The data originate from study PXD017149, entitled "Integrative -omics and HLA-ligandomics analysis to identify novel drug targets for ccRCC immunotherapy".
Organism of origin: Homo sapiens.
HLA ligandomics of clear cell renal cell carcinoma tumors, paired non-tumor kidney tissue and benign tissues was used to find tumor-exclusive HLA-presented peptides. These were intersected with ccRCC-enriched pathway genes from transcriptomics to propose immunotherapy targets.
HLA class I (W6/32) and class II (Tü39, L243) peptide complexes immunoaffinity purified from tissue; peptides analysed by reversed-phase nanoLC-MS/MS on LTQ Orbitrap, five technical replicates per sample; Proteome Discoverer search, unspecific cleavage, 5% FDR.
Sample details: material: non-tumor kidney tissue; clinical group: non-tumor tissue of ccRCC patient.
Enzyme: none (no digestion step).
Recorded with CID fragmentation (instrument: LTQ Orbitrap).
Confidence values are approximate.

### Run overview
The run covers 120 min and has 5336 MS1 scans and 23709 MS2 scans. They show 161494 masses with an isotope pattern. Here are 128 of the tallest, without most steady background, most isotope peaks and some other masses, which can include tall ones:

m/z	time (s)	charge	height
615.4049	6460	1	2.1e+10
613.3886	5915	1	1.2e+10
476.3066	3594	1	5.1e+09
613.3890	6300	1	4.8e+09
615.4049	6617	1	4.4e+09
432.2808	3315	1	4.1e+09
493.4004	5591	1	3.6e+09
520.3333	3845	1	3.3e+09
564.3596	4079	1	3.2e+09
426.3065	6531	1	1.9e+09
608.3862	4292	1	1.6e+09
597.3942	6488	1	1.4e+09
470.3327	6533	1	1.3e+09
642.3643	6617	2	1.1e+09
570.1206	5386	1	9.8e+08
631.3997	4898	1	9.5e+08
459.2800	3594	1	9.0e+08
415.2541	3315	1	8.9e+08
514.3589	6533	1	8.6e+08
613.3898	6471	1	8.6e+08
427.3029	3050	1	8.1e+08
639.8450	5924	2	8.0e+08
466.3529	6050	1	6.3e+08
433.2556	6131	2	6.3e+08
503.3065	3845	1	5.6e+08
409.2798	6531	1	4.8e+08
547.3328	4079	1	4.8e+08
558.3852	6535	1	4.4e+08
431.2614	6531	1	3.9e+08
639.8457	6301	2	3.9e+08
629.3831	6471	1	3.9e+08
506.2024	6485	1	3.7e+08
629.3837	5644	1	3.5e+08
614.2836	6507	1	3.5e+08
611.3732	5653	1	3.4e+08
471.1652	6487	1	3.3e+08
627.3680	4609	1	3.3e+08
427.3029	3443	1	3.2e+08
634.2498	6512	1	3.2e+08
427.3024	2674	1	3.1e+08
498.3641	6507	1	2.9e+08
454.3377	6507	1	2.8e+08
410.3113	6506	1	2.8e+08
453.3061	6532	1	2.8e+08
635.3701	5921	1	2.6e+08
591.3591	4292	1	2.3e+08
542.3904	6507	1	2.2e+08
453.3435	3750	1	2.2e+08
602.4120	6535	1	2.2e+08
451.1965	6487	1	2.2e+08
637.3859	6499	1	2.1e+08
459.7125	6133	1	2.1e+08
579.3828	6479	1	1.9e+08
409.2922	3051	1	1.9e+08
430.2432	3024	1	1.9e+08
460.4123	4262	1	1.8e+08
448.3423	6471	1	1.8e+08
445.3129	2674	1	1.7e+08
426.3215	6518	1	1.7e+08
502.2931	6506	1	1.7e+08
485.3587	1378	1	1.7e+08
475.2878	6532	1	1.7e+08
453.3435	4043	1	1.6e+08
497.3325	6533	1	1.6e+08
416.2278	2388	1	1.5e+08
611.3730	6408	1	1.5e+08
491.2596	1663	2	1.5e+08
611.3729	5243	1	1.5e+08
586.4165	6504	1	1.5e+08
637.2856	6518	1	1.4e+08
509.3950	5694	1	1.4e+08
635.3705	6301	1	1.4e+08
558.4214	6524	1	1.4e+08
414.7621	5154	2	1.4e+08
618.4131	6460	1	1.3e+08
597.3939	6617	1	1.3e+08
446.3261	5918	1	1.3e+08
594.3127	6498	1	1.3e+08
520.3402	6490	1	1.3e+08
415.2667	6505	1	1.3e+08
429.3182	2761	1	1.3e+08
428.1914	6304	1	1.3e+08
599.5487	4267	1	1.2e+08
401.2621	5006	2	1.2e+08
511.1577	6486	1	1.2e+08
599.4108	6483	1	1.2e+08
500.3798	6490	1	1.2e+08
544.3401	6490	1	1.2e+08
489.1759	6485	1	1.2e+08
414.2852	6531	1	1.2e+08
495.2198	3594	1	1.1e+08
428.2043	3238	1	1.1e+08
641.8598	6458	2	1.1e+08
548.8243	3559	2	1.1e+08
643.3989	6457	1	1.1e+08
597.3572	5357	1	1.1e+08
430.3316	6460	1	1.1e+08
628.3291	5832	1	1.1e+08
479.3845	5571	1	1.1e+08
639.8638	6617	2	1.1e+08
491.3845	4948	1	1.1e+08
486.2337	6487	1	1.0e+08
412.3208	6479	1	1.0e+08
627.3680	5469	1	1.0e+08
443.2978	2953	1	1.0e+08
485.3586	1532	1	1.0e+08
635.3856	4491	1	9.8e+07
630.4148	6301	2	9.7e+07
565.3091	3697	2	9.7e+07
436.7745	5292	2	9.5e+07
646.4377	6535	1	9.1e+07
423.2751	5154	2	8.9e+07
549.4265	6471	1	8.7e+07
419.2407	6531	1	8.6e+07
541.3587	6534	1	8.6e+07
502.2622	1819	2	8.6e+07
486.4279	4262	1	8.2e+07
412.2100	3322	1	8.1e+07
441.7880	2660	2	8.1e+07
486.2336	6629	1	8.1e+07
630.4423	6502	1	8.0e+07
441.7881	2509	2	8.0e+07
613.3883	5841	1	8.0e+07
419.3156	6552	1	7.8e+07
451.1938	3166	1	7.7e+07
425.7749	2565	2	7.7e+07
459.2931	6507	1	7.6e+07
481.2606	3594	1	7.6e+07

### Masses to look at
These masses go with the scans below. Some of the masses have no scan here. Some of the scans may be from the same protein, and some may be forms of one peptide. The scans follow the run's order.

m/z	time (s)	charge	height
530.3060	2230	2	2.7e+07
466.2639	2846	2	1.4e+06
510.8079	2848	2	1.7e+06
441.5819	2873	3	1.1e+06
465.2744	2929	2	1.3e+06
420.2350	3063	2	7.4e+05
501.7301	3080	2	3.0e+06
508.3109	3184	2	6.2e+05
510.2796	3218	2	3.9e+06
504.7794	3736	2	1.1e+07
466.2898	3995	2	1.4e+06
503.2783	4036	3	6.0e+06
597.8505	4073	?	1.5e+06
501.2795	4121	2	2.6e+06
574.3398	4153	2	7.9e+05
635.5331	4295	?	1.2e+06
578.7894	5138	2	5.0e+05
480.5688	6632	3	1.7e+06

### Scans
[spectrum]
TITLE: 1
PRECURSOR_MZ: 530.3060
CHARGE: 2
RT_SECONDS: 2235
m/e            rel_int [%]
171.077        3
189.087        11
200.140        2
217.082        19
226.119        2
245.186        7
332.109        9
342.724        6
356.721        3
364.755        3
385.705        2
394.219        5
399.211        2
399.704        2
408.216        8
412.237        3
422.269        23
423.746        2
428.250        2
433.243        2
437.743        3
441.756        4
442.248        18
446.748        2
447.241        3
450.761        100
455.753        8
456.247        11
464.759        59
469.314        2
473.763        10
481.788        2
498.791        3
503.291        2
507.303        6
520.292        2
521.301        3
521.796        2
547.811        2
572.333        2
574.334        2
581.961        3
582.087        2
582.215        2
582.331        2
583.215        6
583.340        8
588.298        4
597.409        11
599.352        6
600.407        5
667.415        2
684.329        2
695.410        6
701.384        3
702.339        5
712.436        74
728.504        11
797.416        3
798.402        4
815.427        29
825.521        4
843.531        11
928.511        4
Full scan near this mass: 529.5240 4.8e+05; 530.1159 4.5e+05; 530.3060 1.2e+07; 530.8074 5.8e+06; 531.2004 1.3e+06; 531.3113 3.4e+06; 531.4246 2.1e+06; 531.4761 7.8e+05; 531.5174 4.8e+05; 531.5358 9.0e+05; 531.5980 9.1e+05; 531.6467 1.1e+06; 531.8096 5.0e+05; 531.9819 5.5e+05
Labelled peaks: y2 +IL at 245.19; y5 +KNI at 600.41; y6 +K at 728.50; y6(2+) at 364.76; y7 +D at 843.53; y7(2+) at 422.27; b2 +SE at 217.08; b3 +D at 332.11; b5 +KK at 588.30; b6 +N at 702.34; b7 +I at 815.43; b7(2+) at 408.22; b8 +I at 928.51; b8(2+) at 464.76; y7-H2O at 825.52; b6-H2O at 684.33; b7-H2O at 797.42; b7-NH3 at 798.40; b7-H2O(2+) at 399.21; b7-NH3(2+) at 399.70; b8-H2O(2+) at 455.75; b8-NH3(2+) at 456.25; a2 at 189.09; precursor-H2O(2+) at 521.30; precursor-NH3(2+) at 521.80; KNII internal at 469.31
Sequence: SEDKKNIIL
Estimated confidence: 99%
From: Cofilin-1 (CFL1, P23528)

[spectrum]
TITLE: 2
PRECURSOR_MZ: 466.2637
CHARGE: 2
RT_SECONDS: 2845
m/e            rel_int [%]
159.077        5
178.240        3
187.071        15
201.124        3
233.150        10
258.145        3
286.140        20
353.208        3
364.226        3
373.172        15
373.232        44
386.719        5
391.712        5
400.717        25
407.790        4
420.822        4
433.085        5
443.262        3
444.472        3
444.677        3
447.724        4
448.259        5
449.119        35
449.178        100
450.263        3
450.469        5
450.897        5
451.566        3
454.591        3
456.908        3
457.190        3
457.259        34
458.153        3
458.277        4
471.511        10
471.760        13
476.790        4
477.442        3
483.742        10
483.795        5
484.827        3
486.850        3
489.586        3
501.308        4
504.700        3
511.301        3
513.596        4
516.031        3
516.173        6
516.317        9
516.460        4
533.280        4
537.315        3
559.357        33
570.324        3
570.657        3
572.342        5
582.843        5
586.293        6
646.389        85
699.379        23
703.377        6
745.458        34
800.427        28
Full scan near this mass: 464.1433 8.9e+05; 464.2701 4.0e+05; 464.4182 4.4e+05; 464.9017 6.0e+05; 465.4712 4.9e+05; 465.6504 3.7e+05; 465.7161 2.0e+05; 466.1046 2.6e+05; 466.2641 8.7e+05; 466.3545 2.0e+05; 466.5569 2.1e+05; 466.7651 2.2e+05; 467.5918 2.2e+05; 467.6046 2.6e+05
Labelled peaks: y2 +TL at 233.15; y5 +GRI at 559.36; y6 +S at 646.39; y7 +V at 745.46; y7(2+) at 373.23; b2 +GE at 187.07; b3 +V at 286.14; b4 +S at 373.17; b6 +GR at 586.29; b7 +I at 699.38; b8 +T at 800.43; b8(2+) at 400.72; y7-H2O(2+) at 364.23; b8-H2O(2+) at 391.71; a2 at 159.08; a3 at 258.15; precursor-H2O(2+) at 457.26
Sequence: GEVSGRITL
Estimated confidence: 99%
From: WD repeat-containing protein 72 (WDR72, Q3MJ13)

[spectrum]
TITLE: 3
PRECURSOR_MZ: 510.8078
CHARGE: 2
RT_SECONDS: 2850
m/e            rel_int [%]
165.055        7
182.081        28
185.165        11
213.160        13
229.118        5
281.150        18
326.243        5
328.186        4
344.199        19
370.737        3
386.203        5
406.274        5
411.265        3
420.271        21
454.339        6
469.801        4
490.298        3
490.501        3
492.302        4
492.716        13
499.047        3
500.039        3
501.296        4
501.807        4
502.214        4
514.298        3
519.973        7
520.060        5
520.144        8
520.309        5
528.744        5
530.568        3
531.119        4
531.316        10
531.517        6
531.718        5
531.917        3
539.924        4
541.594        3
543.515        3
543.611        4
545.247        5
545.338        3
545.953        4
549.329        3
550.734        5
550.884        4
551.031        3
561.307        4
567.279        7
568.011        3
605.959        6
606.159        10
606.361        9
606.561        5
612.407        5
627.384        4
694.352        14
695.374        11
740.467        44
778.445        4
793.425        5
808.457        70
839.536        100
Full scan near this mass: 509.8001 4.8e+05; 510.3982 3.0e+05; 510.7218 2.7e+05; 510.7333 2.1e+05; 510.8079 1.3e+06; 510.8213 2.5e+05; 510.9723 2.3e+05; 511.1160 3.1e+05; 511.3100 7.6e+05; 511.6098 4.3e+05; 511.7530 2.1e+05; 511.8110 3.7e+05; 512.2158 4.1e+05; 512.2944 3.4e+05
Labelled peaks: y1 +Y at 182.08; y2 +V at 281.15; y5 +GTQ at 567.28; y6 +K at 695.37; y7 +I at 808.46; b2 +VI at 213.16; b3 +I at 326.24; b4 +K at 454.34; b6 +GT at 612.41; b7 +Q at 740.47; b7(2+) at 370.74; b8 +V at 839.54; b8(2+) at 420.27; b8-H2O(2+) at 411.27; a2 at 185.17; precursor-H2O(2+) at 501.81; GTQV internal at 386.20
Sequence: VIIKGTQVY
Estimated confidence: 99%
From: U5 small nuclear ribonucleoprotein 200 kDa helicase (SNRNP200, O75643)

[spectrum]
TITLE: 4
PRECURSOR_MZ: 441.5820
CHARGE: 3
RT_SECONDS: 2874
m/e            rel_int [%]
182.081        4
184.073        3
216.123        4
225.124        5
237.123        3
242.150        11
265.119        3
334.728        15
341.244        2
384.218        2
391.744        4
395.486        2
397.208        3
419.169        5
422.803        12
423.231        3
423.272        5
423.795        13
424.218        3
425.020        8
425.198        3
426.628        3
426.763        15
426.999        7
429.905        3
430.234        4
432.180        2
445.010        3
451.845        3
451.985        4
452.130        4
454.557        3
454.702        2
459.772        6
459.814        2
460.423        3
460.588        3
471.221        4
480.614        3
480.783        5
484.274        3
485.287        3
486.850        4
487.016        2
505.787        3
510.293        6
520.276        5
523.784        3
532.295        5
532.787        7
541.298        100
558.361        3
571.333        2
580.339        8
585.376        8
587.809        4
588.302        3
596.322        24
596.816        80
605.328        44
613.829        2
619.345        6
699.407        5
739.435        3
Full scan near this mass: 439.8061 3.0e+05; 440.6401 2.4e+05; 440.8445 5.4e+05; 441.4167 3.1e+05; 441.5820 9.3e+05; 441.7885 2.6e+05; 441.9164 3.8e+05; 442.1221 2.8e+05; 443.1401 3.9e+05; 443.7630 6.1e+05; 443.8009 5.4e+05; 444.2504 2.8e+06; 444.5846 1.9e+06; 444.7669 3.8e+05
Labelled peaks: y1 +Y at 182.08; y3 +SK at 397.21; y4 +L at 510.29; y6 +TK at 739.44; y7(2+) +L at 426.76; y8(2+) +D at 484.27; y9(2+) +N at 541.30; y10(2+) +Q at 605.33; b2 +IQ at 242.15; b4 +ND at 471.22; b10(2+) at 571.33; y9-H2O(2+) at 532.30; y9-NH3(2+) at 532.79; y10-H2O(2+) at 596.32; y10-NH3(2+) at 596.82; b2-NH3 at 225.12
Sequence: IQNDLTKLSKY
Estimated confidence: 99%
From: Caveolae-associated protein 2 (CAVIN2, O95810)

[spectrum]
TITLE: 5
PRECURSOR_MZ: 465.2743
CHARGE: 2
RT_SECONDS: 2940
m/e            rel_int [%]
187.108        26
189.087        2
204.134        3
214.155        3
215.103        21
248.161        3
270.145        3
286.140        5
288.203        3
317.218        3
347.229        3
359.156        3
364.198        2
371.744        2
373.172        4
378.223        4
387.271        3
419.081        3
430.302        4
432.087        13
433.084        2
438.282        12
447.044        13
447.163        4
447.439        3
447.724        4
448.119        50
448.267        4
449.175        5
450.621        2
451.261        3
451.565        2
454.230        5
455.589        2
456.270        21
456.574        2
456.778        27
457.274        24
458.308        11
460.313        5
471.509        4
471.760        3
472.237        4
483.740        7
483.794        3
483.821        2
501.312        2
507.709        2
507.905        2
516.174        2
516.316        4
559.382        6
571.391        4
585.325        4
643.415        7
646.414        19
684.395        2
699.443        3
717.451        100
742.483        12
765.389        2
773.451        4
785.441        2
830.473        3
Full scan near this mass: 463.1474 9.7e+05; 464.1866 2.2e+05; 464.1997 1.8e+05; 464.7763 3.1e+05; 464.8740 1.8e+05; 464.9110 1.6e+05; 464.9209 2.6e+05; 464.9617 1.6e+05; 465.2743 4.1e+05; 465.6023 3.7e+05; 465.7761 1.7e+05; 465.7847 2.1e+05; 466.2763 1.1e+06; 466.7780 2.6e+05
Labelled peaks: y2 +LR at 288.20; y3 +V at 387.27; y4 +A at 458.31; y5 +I at 571.39; y7 +SD at 773.45; y8 +G at 830.47; b4 at 359.16; b5 +I at 472.24; y7-H2O(2+) at 378.22; b5-H2O at 454.23; precursor-H2O(2+) at 456.27
Sequence: VGSDIAVLR
Estimated confidence: 90%
From: Cyclic AMP-dependent transcription factor ATF-6 alpha (ATF6, P18850)

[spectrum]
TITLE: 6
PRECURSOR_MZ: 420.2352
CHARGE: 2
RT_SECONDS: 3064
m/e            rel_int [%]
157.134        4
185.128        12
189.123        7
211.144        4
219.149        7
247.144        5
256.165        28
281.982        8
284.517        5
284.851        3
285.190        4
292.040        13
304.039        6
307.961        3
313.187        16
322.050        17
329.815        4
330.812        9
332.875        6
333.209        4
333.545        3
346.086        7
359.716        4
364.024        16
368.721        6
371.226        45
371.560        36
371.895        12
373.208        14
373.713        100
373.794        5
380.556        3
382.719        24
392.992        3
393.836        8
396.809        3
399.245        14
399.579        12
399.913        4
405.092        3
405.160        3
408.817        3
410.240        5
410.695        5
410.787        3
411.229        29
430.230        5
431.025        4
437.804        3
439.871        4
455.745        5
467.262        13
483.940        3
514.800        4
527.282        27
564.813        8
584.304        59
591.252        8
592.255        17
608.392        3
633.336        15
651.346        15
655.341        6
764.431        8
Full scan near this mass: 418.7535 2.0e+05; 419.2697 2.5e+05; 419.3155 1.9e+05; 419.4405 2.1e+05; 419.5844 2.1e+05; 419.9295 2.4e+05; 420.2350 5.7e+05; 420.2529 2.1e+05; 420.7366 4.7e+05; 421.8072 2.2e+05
Labelled peaks: y2 +LG at 189.12; y4 +PS at 373.21; y5 +G at 430.23; y6 +P at 527.28; y7 +G at 584.30; y8 +A at 655.34; b2 +LA at 185.13; b3 +A at 256.17; b4 +G at 313.19; b5 +P at 410.24; b6 +G at 467.26; b8 +PS at 651.35; b9 +L at 764.43; b8-H2O at 633.34; a2 at 157.13; a4 at 285.19; precursor-H2O(2+) at 411.23
Sequence: LAAGPGPSLG
Estimated confidence: 99%
From: Insulin-like growth factor-binding protein 4 (IGFBP4, P22692)

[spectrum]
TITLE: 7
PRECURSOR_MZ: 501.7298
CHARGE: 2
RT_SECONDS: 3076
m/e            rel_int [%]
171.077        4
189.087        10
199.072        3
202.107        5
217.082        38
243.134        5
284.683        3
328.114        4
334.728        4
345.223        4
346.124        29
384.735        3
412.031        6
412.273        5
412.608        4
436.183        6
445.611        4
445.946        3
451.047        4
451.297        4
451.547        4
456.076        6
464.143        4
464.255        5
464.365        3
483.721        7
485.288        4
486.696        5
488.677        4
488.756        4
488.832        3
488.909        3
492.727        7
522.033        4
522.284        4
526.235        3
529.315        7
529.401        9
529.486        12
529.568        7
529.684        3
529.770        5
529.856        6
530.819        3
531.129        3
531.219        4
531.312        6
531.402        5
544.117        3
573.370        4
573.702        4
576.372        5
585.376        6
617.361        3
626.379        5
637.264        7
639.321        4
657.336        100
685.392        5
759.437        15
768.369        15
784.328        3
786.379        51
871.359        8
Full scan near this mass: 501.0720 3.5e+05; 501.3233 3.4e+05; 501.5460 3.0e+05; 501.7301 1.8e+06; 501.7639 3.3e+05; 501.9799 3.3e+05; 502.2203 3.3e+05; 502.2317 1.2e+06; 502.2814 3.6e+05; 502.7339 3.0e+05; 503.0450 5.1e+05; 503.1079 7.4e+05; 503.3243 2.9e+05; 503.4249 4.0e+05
Labelled peaks: y6 at 657.34; y7 +E at 786.38; b2 +SE at 217.08; b3 +E at 346.12; b6 +PGH at 637.26; b7 +F at 784.33; b8 +S at 871.36; b8(2+) at 436.18; y6-H2O at 639.32; y7-H2O at 768.37; b2-H2O at 199.07; b3-H2O at 328.11; a2 at 189.09; precursor-H2O(2+) at 492.73
Sequence: SEEPGHFSL
Estimated confidence: 99%
From: Basement membrane-specific heparan sulfate proteoglycan core protein (HSPG2, P98160)

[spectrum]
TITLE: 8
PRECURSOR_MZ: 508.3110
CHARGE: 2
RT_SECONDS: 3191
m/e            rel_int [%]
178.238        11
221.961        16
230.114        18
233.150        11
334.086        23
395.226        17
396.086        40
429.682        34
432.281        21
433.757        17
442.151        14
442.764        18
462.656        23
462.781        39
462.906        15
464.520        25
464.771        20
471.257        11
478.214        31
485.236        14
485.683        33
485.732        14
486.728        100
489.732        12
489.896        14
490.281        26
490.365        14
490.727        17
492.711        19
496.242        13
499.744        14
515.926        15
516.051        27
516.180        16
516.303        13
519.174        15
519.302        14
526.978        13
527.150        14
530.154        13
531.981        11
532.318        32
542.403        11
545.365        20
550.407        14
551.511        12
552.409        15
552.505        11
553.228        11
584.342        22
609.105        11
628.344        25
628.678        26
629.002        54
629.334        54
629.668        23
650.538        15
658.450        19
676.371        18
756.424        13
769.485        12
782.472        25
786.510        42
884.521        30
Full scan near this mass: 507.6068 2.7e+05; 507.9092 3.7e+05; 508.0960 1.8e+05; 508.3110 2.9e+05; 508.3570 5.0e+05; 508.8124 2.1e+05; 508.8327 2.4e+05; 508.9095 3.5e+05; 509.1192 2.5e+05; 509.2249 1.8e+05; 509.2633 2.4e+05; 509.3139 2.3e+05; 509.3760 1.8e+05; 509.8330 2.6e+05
Labelled peaks: y4 at 432.28; y5 +L at 545.37; y6 +L at 658.45; y7 +Q at 786.51; b2 +TQ at 230.11; b4 +QL at 471.26; b5 +L at 584.34; b8 +KTA at 884.52; b8(2+) at 442.76; y7-NH3 at 769.49; b8-H2O(2+) at 433.76
Sequence: TQQLLKTAL
Estimated confidence: 99%
From: MIF4G domain-containing protein (MIF4GD, A9UHW6)

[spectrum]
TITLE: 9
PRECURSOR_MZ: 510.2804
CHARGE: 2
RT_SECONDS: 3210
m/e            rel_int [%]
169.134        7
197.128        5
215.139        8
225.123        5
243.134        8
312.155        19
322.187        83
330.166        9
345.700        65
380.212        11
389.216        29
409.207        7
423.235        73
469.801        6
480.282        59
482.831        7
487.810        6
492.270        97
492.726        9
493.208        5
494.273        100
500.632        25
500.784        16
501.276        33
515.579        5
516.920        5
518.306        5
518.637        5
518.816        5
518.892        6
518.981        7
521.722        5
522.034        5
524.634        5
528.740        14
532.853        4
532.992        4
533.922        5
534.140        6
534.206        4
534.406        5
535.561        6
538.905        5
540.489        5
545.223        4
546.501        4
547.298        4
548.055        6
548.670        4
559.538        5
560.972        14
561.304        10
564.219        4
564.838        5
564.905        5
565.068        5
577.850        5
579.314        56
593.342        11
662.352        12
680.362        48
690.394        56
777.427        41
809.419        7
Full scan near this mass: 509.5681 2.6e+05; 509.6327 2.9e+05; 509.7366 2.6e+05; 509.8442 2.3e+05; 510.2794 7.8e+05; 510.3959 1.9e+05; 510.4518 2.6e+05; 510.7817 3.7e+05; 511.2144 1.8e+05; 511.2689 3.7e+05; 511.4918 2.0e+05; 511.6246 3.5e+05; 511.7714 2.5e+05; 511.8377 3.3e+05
Labelled peaks: y2 +FR at 322.19; y3 +T at 423.24; y4 +A at 494.27; y5 +V at 593.34; y6 +P at 690.39; y6(2+) at 345.70; y7 +S at 777.43; y7(2+) at 389.22; b2 +EL at 243.13; b3 +S at 330.17; y7-H2O(2+) at 380.21; b2-H2O at 225.12; b3-H2O at 312.16; b4-H2O at 409.21; b6-H2O at 579.31; b7-H2O at 680.36; a2 at 215.14; precursor-H2O(2+) at 501.28; PV-CO internal at 169.13; PV internal at 197.13
Sequence: ELSPVATFR
Estimated confidence: 99%
From: 11-beta-hydroxysteroid dehydrogenase type 2 (HSD11B2, P80365)

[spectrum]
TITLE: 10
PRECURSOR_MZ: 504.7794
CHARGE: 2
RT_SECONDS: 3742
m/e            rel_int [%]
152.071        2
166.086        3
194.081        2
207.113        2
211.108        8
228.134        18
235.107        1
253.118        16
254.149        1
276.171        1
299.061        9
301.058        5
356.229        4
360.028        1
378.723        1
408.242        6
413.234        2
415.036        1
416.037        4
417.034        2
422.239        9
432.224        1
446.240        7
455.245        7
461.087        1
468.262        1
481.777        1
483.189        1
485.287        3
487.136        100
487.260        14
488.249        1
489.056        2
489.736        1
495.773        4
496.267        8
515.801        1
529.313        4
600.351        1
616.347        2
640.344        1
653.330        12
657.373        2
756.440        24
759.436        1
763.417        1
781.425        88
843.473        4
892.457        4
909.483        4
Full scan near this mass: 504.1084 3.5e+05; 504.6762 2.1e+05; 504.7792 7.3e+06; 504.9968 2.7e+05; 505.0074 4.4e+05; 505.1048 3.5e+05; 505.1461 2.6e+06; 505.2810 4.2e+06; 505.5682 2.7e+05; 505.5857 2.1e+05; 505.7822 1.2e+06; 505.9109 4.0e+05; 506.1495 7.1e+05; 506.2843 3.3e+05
Labelled peaks: y1 +F at 166.09; y2 +S at 253.12; y6 at 653.33; y7 +K at 781.43; y8 +Q at 909.48; y8(2+) at 455.25; b2 +VQ at 228.13; b3 +K at 356.23; b5 +FP at 600.35; b6 +G at 657.37; b7 +V at 756.44; b7(2+) at 378.72; b8 +S at 843.47; b8(2+) at 422.24; y2-H2O at 235.11; y5-H2O at 488.25; y7-H2O at 763.42; y8-NH3 at 892.46; y8-H2O(2+) at 446.24; b2-NH3 at 211.11; b4-H2O at 485.29; b6-NH3 at 640.34; b8-H2O(2+) at 413.23; precursor-H2O(2+) at 495.77; precursor-NH3(2+) at 496.27; PGV internal at 254.15; KF internal at 276.17
Sequence: VQKFPGVSF
Estimated confidence: 99%
From: Endoplasmic reticulum resident protein 27 (ERP27, Q96DN0)

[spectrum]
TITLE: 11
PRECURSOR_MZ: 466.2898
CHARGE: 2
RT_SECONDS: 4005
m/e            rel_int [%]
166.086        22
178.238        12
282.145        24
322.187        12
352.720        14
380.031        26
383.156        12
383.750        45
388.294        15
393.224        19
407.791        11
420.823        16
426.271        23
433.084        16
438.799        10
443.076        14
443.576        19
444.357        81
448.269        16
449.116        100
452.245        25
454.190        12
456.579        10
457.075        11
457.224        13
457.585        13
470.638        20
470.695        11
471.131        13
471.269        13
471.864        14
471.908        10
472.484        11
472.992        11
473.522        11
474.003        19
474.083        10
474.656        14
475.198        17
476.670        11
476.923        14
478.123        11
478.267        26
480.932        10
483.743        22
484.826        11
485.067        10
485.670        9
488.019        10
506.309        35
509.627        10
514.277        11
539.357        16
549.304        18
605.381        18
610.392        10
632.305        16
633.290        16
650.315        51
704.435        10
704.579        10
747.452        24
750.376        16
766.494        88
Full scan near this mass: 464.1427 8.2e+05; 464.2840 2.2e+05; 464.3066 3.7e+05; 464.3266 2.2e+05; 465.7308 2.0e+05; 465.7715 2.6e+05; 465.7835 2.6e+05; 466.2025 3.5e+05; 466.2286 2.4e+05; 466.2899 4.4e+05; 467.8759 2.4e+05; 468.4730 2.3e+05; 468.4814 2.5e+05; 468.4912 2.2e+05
Labelled peaks: y1 +F at 166.09; y2 +R at 322.19; y3 +A at 393.22; y4 +I at 506.31; y5 +V at 605.38; y7 +AA at 747.45; b5 at 426.27; b6 +I at 539.36; b7 +A at 610.39; b8 +R at 766.49; b8(2+) at 383.75
Sequence: AIAAVIARF
Estimated confidence: 99%
From: Interferon alpha-inducible protein 27, mitochondrial (IFI27, P40305)

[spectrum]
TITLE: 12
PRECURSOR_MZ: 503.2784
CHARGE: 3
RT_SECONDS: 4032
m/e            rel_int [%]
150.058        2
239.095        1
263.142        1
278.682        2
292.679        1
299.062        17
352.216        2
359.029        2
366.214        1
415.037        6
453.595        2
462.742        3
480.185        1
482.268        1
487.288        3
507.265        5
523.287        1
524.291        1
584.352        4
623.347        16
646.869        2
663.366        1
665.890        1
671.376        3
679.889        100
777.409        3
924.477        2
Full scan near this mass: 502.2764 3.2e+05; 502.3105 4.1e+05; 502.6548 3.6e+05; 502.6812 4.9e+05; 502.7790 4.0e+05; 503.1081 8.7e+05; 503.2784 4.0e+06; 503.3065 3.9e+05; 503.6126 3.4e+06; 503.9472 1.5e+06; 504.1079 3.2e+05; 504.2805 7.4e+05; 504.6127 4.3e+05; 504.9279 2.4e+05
Labelled peaks: y1 +M at 150.06; y2 +L at 263.14; y4 +PF at 507.27; y5 +R at 663.37; y6 +N at 777.41; y7 +F at 924.48; y7(2+) at 462.74; y10(2+) +RLV at 646.87; b5 at 584.35; b5(2+) at 292.68; b6(2+) +F at 366.21; b10(2+) at 623.35; b11(2+) +L at 679.89; b11-NH3(2+) at 671.38
Sequence: SQRLVFNRPFLM
Estimated confidence: 99%
From: Plasma serine protease inhibitor (SERPINA5, P05154)

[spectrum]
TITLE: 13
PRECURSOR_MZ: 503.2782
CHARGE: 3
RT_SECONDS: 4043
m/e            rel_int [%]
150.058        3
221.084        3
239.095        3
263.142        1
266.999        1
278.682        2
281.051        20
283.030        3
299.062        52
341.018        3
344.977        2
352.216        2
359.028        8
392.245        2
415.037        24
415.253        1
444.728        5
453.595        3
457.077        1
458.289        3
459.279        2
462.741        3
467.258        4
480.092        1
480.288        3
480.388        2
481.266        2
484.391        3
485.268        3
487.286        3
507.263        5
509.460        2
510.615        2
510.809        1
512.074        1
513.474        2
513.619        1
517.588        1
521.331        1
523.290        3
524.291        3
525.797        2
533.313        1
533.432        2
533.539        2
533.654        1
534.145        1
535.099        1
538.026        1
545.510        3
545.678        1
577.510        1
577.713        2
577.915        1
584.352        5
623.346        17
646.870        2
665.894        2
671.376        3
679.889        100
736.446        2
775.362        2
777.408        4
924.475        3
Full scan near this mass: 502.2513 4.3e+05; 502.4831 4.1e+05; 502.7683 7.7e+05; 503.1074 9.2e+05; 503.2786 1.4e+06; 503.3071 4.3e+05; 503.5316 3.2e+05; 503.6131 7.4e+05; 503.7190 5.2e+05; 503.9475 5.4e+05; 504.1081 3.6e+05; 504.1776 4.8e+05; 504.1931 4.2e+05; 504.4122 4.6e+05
The same precursor as scan 12 and at about the same time. The peaks in common include scan 12's b11(2+), y1, y2, y4, y6, y7, y7(2+) and y10(2+).
Labelled peaks: y1 +M at 150.06; y2 +L at 263.14; y4 +PF at 507.26; y6 +NR at 777.41; y7 +F at 924.48; y7(2+) at 462.74; y10(2+) +RLV at 646.87; b5 at 584.35; b10(2+) at 623.35; b11(2+) +L at 679.89; b11-NH3(2+) at 671.38
Sequence: SQRLVFNRPFLM
Estimated confidence: 99%
From: Plasma serine protease inhibitor (SERPINA5, P05154)

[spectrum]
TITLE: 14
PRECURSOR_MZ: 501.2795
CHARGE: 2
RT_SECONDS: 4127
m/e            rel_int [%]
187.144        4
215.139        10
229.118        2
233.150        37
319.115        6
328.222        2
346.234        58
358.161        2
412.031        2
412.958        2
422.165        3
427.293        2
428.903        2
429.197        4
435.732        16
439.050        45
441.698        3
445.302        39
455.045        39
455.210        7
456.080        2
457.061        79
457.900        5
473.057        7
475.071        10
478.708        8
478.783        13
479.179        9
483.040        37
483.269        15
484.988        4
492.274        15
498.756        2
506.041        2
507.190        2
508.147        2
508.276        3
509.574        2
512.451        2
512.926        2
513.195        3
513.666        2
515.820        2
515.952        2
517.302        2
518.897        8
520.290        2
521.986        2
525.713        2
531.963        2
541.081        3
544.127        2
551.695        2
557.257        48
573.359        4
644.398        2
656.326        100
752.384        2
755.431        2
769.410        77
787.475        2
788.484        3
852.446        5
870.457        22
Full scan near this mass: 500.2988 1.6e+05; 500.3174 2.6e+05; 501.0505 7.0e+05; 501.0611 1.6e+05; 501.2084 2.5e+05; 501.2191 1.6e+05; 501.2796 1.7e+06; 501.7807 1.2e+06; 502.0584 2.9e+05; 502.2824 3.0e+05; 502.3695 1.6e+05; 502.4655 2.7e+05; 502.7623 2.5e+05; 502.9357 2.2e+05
Labelled peaks: y2 +TL at 233.15; y3 +I at 346.23; y4 +V at 445.30; y5 +Q at 573.36; y6 +A at 644.40; b2 +VE at 229.12; b3 +E at 358.16; b4 +A at 429.20; b5 +Q at 557.26; b6 +V at 656.33; b7 +I at 769.41; b8 +T at 870.46; y2-H2O at 215.14; y3-H2O at 328.22; y4-H2O at 427.29; y7-H2O at 755.43; b7-NH3 at 752.38; b8-H2O at 852.45; precursor-H2O(2+) at 492.27
Sequence: VEEAQVITL
Estimated confidence: 99%
From: GA-binding protein alpha chain (GABPA, Q06546)

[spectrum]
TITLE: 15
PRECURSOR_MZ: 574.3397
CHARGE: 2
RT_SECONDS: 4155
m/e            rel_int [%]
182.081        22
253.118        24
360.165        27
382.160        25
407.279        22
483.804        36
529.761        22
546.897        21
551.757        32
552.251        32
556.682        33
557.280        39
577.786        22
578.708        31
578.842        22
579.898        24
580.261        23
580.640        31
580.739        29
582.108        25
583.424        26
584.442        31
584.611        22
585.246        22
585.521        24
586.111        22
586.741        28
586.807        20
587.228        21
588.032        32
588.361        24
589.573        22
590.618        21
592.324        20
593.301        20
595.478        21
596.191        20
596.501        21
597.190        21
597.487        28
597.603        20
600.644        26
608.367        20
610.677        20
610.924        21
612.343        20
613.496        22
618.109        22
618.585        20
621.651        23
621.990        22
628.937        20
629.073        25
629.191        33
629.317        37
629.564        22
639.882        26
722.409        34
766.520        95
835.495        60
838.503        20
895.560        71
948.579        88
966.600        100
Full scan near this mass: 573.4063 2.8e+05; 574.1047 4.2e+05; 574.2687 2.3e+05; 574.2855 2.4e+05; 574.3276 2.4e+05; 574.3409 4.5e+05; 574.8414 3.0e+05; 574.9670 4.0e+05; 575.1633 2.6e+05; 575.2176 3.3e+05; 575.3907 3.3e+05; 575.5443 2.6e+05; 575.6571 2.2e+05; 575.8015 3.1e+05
Labelled peaks: y1 +Y at 182.08; y2 +A at 253.12; y3 +E at 382.16; y6 +KVI at 722.41; y7 +L at 835.50; y8 +I at 948.58; b7 at 766.52; b8 +E at 895.56; b9 +A at 966.60; b9(2+) at 483.80
Sequence: AQILKVIEAY
Estimated confidence: 99%
From: Rho guanine nucleotide exchange factor 7 (ARHGEF7, Q14155) (or a close relative)

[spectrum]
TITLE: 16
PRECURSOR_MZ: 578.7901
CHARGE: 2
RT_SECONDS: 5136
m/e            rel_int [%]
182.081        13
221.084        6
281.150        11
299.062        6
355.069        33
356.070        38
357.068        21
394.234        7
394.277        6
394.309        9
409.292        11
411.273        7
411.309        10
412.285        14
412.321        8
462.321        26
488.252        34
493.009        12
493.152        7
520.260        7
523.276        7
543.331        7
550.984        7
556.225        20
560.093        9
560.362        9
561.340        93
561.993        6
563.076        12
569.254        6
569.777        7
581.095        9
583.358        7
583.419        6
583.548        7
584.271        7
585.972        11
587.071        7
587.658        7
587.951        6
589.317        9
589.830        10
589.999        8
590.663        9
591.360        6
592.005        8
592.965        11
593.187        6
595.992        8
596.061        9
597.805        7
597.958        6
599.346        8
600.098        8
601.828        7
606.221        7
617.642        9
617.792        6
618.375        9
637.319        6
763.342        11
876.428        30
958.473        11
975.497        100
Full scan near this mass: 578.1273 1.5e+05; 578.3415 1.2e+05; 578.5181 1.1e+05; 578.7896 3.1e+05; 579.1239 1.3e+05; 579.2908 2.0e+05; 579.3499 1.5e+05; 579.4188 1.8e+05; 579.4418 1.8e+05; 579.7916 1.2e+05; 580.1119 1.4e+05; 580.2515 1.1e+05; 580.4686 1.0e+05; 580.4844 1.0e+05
Labelled peaks: y1 +Y at 182.08; y2 +V at 281.15; y3 +I at 394.23; y4 +E at 523.28; y5 +N at 637.32; b4 at 520.26; b6 +NE at 763.34; b7 +I at 876.43; b8 +V at 975.50; b8-NH3 at 958.47
Sequence: FQIMNEIVY
Estimated confidence: 99%
From: U5 small nuclear ribonucleoprotein 200 kDa helicase (SNRNP200, O75643)

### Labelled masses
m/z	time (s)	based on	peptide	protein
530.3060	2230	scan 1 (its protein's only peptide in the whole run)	SEDKKNIIL	CFL1 (rests on one peptide)
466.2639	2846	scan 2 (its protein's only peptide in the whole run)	GEVSGRITL	WDR72 (rests on one peptide)
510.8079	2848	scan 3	VIIKGTQVY	SNRNP200
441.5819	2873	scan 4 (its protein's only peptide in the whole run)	IQNDLTKLSKY	CAVIN2 (rests on one peptide)
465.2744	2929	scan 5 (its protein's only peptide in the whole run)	VGSDIAVLR	ATF6 (rests on one peptide)
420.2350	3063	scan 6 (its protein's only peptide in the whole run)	LAAGPGPSLG	IGFBP4 (rests on one peptide)
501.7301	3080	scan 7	SEEPGHFSL	HSPG2
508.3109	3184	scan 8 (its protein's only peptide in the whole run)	TQQLLKTAL	MIF4GD (rests on one peptide)
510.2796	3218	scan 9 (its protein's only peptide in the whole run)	ELSPVATFR	HSD11B2 (rests on one peptide)
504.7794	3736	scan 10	VQKFPGVSF	ERP27
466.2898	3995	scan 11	AIAAVIARF	IFI27
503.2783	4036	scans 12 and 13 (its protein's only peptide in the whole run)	SQRLVFNRPFLM	SERPINA5 (rests on one peptide)
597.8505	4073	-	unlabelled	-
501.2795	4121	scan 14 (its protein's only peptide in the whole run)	VEEAQVITL	GABPA (rests on one peptide)
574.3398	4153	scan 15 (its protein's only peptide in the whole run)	AQILKVIEAY	ARHGEF7 (or a close relative) (rests on one peptide)
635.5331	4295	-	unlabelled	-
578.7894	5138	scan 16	FQIMNEIVY	SNRNP200
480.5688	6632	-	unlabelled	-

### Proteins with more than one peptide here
- Scans 3 and 16: 2 peptides of U5 small nuclear ribonucleoprotein 200 kDa helicase (SNRNP200, O75643). These scans cover residues 701-709 and 826-834 of its 2136 residues.